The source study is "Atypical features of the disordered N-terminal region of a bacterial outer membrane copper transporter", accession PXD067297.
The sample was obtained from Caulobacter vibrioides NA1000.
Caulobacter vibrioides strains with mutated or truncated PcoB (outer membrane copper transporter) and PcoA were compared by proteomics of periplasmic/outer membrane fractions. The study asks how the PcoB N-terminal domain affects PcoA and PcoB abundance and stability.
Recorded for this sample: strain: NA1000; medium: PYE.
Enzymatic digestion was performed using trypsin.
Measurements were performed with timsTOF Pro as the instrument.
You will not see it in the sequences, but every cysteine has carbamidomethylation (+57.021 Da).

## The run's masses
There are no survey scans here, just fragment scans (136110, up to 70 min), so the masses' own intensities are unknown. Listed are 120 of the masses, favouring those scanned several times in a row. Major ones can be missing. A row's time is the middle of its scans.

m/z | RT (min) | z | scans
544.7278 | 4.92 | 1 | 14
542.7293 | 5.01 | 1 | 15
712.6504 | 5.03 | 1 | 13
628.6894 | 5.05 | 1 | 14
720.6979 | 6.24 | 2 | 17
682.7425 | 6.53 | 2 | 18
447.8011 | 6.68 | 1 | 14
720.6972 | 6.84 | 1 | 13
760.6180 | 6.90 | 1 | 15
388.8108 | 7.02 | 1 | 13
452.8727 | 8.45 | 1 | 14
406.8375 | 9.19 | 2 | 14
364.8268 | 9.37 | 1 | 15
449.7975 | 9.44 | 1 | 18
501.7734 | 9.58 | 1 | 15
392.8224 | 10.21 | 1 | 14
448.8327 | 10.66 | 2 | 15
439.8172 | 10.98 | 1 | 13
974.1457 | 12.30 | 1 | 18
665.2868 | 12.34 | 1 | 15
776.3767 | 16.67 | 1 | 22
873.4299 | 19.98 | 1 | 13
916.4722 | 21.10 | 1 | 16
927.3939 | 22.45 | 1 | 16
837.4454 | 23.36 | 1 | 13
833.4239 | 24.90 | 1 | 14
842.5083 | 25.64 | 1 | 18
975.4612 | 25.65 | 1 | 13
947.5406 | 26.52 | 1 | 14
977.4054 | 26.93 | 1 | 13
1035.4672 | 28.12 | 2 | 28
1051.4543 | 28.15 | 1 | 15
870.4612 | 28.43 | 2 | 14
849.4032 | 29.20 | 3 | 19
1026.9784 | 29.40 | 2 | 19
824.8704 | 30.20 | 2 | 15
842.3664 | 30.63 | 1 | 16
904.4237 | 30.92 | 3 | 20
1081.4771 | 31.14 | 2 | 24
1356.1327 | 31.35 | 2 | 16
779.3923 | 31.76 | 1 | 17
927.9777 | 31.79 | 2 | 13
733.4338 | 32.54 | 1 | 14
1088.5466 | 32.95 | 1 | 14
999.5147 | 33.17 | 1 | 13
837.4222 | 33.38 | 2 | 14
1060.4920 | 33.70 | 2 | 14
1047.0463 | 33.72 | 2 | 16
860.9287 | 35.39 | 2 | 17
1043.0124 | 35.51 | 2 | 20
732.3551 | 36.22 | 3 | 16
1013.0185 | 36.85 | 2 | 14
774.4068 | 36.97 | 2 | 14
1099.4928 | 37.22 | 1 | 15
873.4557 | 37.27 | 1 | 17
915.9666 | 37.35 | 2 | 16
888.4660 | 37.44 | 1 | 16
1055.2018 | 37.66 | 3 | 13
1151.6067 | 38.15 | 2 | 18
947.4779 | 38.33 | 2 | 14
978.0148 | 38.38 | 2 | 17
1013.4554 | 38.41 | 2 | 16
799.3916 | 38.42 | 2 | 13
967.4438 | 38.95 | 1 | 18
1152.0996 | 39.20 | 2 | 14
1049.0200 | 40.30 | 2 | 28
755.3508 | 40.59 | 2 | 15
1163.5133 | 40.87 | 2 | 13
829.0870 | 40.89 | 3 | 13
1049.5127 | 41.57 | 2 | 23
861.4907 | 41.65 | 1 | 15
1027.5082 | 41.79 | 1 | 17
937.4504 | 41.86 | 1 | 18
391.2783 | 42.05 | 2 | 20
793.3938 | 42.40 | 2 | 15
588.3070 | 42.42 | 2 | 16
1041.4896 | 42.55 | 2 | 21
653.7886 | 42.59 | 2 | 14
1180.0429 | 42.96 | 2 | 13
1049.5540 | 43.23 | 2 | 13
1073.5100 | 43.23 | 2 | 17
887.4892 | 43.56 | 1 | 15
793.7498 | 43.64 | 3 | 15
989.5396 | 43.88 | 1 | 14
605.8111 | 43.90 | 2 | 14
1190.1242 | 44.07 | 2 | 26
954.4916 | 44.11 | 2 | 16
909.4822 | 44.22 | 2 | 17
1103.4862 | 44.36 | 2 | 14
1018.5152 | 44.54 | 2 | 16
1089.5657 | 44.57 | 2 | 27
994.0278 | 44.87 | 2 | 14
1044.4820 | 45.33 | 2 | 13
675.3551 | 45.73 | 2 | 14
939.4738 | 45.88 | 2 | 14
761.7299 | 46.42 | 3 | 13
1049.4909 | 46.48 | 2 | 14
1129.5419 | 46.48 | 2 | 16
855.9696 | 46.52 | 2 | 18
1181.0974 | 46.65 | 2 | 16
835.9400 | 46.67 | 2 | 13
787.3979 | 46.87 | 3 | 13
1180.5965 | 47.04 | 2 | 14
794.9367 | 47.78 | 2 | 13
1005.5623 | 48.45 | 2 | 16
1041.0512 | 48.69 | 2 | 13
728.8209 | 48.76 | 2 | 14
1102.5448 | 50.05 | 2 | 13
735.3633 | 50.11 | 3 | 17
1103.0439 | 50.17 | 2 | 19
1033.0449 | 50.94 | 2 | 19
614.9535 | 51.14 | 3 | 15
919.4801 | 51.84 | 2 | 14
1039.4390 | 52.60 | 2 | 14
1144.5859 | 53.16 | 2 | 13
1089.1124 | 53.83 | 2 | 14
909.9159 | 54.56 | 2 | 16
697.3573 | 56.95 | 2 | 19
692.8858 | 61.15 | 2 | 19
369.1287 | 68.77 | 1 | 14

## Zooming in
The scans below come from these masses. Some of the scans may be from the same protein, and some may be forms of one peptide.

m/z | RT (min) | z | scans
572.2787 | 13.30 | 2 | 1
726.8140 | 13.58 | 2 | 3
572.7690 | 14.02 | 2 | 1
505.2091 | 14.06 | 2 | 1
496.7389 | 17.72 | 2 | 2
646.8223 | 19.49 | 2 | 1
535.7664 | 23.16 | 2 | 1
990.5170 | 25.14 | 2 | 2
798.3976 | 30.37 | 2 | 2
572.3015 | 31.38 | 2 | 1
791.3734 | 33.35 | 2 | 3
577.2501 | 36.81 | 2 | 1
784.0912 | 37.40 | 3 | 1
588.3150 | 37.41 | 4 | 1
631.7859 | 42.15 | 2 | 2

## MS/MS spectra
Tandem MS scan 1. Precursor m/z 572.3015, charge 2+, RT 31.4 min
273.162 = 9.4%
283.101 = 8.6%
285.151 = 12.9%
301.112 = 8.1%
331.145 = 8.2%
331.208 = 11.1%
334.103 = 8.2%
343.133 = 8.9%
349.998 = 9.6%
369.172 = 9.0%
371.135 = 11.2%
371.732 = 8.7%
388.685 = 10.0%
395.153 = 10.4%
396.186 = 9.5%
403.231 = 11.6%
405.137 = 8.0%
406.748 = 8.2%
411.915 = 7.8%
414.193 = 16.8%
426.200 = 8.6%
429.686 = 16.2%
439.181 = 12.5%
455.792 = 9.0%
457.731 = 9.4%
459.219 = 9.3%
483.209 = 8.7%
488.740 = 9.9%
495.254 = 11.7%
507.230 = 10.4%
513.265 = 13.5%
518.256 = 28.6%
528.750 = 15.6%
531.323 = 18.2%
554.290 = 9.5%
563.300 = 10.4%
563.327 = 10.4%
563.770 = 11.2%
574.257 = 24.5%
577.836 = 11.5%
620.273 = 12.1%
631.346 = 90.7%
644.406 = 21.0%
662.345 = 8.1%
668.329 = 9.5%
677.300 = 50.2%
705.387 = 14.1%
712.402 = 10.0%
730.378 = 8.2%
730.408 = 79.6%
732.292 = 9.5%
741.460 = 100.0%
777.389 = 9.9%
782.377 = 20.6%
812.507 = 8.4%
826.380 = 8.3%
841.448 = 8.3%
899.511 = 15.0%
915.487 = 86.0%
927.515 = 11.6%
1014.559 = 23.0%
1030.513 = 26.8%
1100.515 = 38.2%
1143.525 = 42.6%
Top hit: LDGQVLDLDR - 99%
Matched peaks:
y5 631.346
y8 915.487
y6 730.408
y4 518.256
y9 1030.513
b4 414.193
b5 513.265
b5-H2O 495.254
y3 403.231
precursor-H2O(2+) 563.300
y6-H2O 712.402
b4-H2O 396.186
internal DGQ 301.112

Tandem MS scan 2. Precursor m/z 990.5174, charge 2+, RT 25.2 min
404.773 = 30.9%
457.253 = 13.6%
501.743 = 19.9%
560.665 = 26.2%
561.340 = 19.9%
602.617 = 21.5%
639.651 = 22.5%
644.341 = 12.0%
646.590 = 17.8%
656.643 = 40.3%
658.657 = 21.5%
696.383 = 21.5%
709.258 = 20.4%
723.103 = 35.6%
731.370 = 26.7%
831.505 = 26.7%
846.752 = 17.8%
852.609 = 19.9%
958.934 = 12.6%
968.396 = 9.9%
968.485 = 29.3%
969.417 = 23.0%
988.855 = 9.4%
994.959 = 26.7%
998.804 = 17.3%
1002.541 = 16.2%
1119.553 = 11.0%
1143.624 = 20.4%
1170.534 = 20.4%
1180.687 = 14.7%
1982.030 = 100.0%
Top hit: no peptide assigned

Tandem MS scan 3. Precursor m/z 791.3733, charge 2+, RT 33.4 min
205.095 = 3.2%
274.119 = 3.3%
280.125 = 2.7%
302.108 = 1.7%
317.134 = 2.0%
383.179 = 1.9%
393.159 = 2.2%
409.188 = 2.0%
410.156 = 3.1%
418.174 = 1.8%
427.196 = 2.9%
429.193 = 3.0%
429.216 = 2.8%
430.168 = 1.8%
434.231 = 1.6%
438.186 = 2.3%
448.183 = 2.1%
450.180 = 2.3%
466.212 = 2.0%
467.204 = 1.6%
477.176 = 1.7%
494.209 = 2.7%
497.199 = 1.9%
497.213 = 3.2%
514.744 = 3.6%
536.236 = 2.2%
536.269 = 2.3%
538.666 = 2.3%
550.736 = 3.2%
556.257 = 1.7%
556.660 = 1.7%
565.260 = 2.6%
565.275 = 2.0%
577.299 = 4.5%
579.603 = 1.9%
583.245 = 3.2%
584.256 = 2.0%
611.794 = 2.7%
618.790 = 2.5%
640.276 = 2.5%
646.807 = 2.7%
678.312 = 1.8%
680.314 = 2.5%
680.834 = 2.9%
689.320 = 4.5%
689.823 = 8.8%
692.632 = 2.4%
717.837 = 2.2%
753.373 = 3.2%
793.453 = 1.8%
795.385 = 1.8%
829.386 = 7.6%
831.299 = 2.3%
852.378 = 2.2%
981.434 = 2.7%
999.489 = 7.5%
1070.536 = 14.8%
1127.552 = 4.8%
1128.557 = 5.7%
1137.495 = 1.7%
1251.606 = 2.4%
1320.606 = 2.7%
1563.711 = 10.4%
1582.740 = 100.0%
Top hit: FGSYGAGIDHMLADK - 99%
Matched peaks:
y10 1070.536
y7 829.386
y9 999.489
y11 iso1 1128.557
y11 1127.552
y5 577.299
y13(2+) 689.320
b3-H2O 274.119
b2 205.095
b6 583.245
b5-H2O 494.209
b13 1320.606
y13-H2O(2+) 680.314
b7 640.276
y14(2+) 717.837

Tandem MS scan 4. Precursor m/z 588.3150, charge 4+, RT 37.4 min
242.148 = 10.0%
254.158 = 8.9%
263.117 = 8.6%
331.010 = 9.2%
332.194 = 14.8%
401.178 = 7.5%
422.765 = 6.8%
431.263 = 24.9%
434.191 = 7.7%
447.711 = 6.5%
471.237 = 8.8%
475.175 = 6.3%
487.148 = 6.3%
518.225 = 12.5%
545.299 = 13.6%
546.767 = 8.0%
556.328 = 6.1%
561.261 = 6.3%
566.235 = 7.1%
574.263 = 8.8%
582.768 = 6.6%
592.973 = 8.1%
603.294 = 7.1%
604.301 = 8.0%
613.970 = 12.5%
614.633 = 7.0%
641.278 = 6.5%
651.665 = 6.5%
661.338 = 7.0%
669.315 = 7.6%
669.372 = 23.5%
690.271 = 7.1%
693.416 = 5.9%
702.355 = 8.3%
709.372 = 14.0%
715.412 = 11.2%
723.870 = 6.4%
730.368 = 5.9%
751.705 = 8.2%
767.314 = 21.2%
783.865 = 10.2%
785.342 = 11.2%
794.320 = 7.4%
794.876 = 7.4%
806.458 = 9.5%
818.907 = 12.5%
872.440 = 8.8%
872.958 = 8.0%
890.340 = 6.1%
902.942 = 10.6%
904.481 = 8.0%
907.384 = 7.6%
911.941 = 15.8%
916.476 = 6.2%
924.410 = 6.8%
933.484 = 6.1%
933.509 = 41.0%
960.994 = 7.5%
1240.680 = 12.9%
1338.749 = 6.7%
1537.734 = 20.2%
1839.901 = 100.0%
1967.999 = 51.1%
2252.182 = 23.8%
Top hit: VLAVKPMNCPGHIQIFNVGQK - 90%
Matched peaks:
y16 1839.901
y17 1967.999
y8 933.509
y4 431.263
y12(2+) 669.372
y16-NH3(2+) 911.941
y3 332.194
b13(2+) 709.372
y5 545.299
y11 1240.680
y16(3+) 613.970
internal IQ 242.148
internal KPMN 471.237
y8-NH3 916.476

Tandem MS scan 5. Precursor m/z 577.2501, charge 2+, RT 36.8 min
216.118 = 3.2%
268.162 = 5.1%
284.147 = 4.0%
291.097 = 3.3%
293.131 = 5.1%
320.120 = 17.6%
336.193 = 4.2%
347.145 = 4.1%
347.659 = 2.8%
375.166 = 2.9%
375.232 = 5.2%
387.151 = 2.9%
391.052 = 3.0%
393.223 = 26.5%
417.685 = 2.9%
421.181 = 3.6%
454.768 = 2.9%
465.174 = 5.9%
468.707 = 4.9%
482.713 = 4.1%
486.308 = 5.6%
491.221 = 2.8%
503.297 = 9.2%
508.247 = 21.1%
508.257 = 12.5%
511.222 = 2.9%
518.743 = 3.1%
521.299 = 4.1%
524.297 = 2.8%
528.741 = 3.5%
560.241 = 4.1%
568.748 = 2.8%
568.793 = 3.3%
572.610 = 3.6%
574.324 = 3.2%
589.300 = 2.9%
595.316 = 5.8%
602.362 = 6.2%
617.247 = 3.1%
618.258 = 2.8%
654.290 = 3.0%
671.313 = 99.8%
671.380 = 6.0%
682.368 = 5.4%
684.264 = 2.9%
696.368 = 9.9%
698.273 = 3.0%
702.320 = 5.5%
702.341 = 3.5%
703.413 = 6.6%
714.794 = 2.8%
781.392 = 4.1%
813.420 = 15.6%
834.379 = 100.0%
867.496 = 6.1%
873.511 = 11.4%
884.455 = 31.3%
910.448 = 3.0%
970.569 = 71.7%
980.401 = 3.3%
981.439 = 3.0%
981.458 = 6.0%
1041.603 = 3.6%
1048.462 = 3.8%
Top hit: DGFYYDFAR - 99%
Matched peaks:
y6 834.379
y5 671.313
y3 393.223
y4 508.247
b3 320.120
b4-H2O 465.174
y7-NH3(2+) 482.713
y5-NH3 654.290
y7 981.439
y8-NH3(2+) 511.222
y6(2+) 417.685
y7(2+) 491.221
precursor-NH3(2+) 568.748

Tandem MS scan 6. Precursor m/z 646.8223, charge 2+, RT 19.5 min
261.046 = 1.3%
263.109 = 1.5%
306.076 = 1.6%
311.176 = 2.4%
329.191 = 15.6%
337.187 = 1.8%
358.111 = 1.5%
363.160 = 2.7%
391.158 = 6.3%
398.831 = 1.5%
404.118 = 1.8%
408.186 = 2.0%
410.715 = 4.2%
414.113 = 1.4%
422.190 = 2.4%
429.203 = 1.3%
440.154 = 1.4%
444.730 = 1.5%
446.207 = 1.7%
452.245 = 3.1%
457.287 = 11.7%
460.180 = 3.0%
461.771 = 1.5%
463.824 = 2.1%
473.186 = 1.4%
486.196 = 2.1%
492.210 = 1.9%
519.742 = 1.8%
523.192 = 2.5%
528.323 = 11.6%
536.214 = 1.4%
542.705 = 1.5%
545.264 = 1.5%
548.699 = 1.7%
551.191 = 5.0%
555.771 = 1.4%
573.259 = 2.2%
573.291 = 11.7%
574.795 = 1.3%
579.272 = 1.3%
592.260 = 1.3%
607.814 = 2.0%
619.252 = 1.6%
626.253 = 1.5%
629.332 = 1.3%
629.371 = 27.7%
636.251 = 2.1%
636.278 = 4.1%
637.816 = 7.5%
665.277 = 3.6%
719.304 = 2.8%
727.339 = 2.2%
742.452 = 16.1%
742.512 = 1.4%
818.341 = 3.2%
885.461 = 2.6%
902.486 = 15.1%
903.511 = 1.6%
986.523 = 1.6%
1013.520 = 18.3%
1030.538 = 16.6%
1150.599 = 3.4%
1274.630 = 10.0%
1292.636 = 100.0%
Top hit: FDQCLTAKPGR - 99%
Matched peaks:
precursor 1292.636
y6 629.371
y9-NH3 1013.520
y9 1030.538
y7 742.452
y3 329.191
y8 902.486
y4 457.287
y10(2+) 573.291
y5 528.323
precursor-H2O(2+) 637.816
b3 391.158
b4 551.191
b7-H2O 818.341
a3 363.160
y8-NH3 885.461
a4 523.192
internal CLTA 446.207

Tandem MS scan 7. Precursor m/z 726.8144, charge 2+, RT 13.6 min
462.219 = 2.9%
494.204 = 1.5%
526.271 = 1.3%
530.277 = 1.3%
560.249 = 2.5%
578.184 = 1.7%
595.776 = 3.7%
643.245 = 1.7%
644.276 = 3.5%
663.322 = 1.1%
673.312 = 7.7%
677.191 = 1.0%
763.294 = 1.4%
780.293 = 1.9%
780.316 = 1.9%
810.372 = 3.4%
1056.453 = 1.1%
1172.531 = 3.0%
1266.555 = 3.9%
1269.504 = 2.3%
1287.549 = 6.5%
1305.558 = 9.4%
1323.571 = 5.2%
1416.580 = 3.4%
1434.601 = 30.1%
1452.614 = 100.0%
Top hit: EGPNGGMHPNKADE - 99%
Matched peaks:
precursor 1452.614
b13 1305.558
y6 673.312
b13-H2O 1287.549
y13 1323.571
y12 1266.555
b12(2+) 595.776
b13-H2O(2+) 644.276
y7 810.372
b12-H2O 1172.531
y4 462.219
b11(2+) 560.249
b8 780.316
b7 643.245
b6-H2O 494.204
b8-NH3 763.294

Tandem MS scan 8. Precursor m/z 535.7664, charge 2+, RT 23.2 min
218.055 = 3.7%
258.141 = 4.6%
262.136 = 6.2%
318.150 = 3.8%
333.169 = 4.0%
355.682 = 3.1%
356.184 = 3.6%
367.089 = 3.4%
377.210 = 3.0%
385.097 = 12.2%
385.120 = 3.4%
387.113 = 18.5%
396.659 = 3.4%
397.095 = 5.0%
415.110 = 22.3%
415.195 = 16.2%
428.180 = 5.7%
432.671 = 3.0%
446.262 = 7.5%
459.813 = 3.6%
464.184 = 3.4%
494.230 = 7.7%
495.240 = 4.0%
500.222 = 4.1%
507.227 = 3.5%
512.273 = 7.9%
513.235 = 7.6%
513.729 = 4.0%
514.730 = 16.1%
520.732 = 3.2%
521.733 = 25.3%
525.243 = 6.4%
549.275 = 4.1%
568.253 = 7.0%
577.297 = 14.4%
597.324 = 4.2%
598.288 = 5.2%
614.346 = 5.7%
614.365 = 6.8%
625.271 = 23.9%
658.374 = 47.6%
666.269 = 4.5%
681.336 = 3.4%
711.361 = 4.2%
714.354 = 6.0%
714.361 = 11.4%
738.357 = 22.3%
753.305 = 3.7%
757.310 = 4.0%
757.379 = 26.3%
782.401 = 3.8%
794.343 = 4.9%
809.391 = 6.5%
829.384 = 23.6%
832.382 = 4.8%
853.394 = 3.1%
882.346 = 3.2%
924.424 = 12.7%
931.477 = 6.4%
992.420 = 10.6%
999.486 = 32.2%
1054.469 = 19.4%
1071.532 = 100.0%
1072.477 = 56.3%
Compared with scan 3, this peptide measures about 511.21 Da lighter. Shared peaks include that scan's y5, y7 and y9. Shifted by that mass: that scan's b13 to 809.391 (b8 here).
Top hit: AGIDHMLADK - 99%
Matched peaks:
y9 999.486
b6 625.271
y7 829.384
b7 738.357
y7(2+) 415.195
y5 577.297
b9 924.424
y6 714.361
b5 494.230
y4 446.262
b8 809.391
y2 262.136
y3 333.169

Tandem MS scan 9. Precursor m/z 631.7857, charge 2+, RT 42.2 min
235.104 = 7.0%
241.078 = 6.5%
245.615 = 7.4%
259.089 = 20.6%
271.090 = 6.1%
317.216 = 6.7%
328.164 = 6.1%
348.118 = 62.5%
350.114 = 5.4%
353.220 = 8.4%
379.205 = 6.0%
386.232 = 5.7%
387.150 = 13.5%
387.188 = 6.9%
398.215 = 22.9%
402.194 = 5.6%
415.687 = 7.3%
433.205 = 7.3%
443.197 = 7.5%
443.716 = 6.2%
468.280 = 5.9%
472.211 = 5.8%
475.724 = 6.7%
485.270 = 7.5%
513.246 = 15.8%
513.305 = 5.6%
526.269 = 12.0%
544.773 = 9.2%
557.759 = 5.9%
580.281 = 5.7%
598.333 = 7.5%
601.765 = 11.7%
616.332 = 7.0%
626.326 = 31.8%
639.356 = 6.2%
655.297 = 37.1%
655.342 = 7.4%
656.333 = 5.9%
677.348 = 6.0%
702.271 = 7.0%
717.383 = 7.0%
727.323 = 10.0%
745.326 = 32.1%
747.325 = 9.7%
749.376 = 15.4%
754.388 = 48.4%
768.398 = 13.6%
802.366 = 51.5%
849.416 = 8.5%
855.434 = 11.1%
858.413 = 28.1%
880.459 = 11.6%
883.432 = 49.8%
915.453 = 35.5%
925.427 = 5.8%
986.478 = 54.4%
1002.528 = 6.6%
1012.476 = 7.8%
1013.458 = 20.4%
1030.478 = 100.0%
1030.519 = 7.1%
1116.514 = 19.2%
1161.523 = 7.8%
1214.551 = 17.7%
Top hit: TMDLFHIQEE - 99%
Matched peaks:
y8 1030.478
b3 348.118
b8 986.478
y6 802.366
y5 655.297
y7 915.453
b6 745.326
b7 858.413
internal LFH 398.215
y2-H2O 259.089
y8-NH3 1013.458
internal DLFH 513.246
y3-H2O 387.150
b6-H2O 727.323
y8-H2O 1012.476
y9 1161.523
b4-H2O 443.197
internal HIQ 379.205

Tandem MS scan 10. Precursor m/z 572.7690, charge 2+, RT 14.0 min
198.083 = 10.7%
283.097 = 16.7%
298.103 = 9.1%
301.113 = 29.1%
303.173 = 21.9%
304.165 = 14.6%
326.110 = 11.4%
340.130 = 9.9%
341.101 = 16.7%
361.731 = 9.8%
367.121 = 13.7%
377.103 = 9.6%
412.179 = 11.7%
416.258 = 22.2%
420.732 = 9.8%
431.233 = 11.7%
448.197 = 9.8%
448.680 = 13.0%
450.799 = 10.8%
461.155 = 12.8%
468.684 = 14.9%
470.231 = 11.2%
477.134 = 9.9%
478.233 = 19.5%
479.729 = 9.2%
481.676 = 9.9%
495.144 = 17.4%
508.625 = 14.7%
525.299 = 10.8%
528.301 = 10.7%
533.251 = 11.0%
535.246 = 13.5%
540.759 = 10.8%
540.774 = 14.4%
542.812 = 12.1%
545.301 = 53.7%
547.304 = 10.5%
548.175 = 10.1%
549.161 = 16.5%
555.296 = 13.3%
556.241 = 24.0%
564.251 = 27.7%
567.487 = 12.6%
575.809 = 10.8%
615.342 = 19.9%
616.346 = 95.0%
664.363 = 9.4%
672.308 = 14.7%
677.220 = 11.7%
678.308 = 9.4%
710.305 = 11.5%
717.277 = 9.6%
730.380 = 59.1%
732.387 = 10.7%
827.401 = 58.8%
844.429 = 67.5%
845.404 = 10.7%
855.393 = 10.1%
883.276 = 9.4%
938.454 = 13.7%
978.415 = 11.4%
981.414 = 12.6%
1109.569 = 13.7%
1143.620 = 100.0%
Top hit: GDQNNAQ[Deamidated]LQR - 95%
Matched peaks:
y5 616.346
y7 844.429
y6 730.380
y7-NH3 827.401
y4 545.301
b3 301.113
precursor-NH3(2+) 564.251
y3 416.258
y2 303.173
y8-NH3(2+) 478.233
b3-H2O 283.097
y9-H2O(2+) 535.246

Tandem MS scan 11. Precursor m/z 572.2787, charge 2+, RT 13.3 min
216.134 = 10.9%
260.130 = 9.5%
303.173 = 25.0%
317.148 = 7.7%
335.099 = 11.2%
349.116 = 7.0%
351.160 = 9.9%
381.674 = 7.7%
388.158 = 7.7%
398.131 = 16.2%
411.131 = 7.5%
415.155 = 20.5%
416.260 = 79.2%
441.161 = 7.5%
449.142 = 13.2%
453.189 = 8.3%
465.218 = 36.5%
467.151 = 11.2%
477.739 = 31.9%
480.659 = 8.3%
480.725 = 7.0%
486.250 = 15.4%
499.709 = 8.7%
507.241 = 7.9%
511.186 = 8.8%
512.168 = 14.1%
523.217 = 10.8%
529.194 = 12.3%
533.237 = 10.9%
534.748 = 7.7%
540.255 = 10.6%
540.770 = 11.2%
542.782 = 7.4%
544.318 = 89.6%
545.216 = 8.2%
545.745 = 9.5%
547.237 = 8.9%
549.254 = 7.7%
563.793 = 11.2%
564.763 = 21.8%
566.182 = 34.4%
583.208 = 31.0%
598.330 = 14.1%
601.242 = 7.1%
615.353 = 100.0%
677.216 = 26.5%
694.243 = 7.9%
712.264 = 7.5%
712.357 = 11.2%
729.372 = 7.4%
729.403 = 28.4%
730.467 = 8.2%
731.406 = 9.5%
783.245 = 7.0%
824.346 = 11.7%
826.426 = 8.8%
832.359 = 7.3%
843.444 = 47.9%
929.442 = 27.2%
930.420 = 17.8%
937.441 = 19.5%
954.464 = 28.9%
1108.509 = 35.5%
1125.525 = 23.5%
Relative to scan 10, the neutral mass is about 0.98 Da lighter. Shared peaks include scan 10's y2 and y3. Moved by the same mass: scan 10's y4 to 544.318, y5 to 615.353, y6 to 729.403, y7 to 843.444.
Top hit: GDQNNAQLQR - 99%
Matched peaks:
y5 615.353
y4 544.318
y3 416.260
y7 843.444
y8-NH3(2+) 477.739
b6-NH3 583.208
y8-NH3 954.464
y6 729.403
y2 303.173
b4 415.155
b4-NH3 398.131
y8(2+) 486.250
b5-NH3 512.168
y5-NH3 598.330
b5 529.194
b8-NH3 824.346
b5-H2O 511.186

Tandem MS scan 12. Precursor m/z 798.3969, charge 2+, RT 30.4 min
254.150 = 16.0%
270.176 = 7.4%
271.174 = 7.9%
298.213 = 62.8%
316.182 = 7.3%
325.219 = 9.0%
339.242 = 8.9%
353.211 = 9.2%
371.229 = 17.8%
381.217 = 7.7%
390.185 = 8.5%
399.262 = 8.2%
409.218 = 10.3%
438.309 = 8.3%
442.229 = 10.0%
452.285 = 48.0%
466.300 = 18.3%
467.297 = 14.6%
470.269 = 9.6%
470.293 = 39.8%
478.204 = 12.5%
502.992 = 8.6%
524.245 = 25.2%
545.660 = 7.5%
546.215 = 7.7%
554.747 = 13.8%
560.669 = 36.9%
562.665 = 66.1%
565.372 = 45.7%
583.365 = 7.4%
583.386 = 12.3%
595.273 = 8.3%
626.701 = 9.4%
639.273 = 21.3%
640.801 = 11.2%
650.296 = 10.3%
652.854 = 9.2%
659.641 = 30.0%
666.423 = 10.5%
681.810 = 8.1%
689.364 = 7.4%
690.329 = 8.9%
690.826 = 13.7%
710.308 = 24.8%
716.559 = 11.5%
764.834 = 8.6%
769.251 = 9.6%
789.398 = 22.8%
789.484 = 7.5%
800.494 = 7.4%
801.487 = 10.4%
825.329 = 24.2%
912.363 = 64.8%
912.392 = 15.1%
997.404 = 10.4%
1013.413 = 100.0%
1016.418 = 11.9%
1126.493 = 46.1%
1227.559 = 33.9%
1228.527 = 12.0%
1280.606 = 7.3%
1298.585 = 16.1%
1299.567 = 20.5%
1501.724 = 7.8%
Top hit: VVVATITSDADDYAR - 99%
Matched peaks:
y9 1013.413
y8 912.363
b3 298.213
b5-H2O 452.285
y10 1126.493
b6-H2O 565.372
b5 470.293
y11 1227.559
y4 524.245
y6 710.308
y7 825.329
precursor-H2O(2+) 789.398
y5 639.273
internal VVAT 371.229
y12 1298.585
y10-H2O(2+) 554.747
y13-NH3(2+) 690.826
b6 583.386
y12-H2O(2+) 640.801
b7-H2O 666.423
y3 409.218
y13-H2O(2+) 690.329

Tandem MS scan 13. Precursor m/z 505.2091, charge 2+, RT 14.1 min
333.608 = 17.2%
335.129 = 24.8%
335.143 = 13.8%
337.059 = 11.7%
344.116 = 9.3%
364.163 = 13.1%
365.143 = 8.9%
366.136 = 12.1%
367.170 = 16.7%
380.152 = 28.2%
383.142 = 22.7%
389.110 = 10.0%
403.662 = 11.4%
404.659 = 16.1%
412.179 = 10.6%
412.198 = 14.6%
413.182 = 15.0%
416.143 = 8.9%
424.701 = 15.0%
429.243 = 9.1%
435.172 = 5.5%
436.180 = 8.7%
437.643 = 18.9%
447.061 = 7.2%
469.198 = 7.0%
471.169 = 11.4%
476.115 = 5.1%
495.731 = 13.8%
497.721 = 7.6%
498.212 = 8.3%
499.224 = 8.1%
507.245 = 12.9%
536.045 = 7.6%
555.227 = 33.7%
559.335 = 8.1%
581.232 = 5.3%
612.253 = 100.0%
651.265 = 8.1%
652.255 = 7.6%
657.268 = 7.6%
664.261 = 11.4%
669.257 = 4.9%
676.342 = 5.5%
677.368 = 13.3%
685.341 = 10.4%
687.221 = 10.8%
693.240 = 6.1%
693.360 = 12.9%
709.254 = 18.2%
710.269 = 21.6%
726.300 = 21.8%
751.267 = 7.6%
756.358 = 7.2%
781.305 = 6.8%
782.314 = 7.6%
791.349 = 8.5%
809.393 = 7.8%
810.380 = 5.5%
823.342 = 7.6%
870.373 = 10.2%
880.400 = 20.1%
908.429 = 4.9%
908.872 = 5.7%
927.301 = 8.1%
Top hit: EGPNGGMHPN - 99%
Matched peaks:
y6 612.253
y5 555.227
b4-H2O 380.152
y7 726.300
y3 367.170
y8-NH3(2+) 403.662
y8(2+) 412.179
y4 498.212
y8 823.342

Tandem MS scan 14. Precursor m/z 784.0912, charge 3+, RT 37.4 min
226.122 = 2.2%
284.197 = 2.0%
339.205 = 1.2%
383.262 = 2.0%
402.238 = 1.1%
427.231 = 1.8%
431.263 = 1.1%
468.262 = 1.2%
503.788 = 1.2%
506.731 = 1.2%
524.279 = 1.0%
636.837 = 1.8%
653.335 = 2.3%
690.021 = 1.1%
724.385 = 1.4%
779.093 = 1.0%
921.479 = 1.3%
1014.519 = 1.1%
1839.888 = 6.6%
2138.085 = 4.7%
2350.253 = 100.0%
Top hit: VLAVKPMNCPGHIQIFNVGQK - 85%
Matched peaks:
y16 1839.888
y19 2138.085
b3 284.197
b4 383.262
y4 431.263

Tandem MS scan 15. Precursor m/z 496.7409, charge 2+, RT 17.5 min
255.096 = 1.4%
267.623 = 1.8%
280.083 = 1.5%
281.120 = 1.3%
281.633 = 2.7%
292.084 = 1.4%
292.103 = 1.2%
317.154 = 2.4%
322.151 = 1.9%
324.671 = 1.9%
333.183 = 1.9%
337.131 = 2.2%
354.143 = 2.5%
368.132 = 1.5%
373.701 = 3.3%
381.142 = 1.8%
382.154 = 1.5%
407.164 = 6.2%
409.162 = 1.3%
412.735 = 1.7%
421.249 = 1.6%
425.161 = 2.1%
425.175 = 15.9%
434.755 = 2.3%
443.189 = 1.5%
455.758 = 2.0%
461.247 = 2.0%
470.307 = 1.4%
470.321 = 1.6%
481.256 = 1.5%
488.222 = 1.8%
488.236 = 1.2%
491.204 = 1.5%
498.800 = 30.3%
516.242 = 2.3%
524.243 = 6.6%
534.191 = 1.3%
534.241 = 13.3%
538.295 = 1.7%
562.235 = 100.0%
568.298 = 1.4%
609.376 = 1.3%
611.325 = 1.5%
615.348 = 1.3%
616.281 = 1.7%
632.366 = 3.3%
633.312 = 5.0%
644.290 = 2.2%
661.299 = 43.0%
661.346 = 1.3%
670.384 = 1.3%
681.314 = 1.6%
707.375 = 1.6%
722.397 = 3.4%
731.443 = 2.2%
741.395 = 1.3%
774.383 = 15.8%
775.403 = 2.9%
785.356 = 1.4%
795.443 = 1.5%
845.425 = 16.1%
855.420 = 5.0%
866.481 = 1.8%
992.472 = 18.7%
Top hit: HDTAHVLAE - 99%
Matched peaks:
b5 562.235
b6 661.299
precursor 992.472
b8 845.425
b4 425.175
b7 774.383
a5 534.241
b4-H2O 407.164
y8 855.420
a6 633.312
y7-H2O 722.397
b3 354.143
b6-H2O(2+) 322.151
y5 568.298
precursor-NH3(2+) 488.236

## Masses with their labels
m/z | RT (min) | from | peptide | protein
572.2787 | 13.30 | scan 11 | GDQNNAQLQR | thrS
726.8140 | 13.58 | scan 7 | EGPNGGMHPNKADE | Peptidyl-prolyl cis-trans isomerase (A0A0H3CFU0)
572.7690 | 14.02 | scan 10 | GDQNNAQ[Deamidated]LQR | thrS
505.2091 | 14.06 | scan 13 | EGPNGGMHPN | Peptidyl-prolyl cis-trans isomerase (A0A0H3CFU0)
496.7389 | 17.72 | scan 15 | HDTAHVLAE | thrS
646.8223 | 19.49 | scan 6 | FDQCLTAKPGR | Uncharacterized protein (A0A0H3C4U1)
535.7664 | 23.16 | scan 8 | AGIDHMLADK | Uncharacterized protein (A0A0H3C4U1)
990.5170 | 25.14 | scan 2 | unknown | -
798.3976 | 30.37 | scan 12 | VVVATITSDADDYAR | thrS
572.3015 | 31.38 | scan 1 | LDGQVLDLDR | thrS
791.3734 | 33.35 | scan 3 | FGSYGAGIDHMLADK | Uncharacterized protein (A0A0H3C4U1)
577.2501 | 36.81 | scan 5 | DGFYYDFAR | thrS
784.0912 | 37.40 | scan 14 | VLAVKPMNCPGHIQIFNVGQK | thrS
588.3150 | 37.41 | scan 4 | VLAVKPMNCPGHIQIFNVGQK | thrS
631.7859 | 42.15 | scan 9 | TMDLFHIQEE | thrS

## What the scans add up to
- Scans 1, 4, 5, 9, 10, 11, 12, 14 and 15: 7 peptides of Threonine--tRNA ligase (thrS, B8GZS7). These scans cover residues 40-49, 78-86, 105-113, 213-222, 255-264, 332-352 and 548-562 of its 655 residues.
- Scans 3, 6 and 8: 3 peptides of Uncharacterized protein (CCNA_00499, A0A0H3C4U1). These scans cover residues 34-48 and 73-83 of its 121 residues.
- Scans 7 and 13: 2 peptides of Peptidyl-prolyl cis-trans isomerase (CCNA_03751, A0A0H3CFU0). These scans cover residues 65-78 of its 170 residues.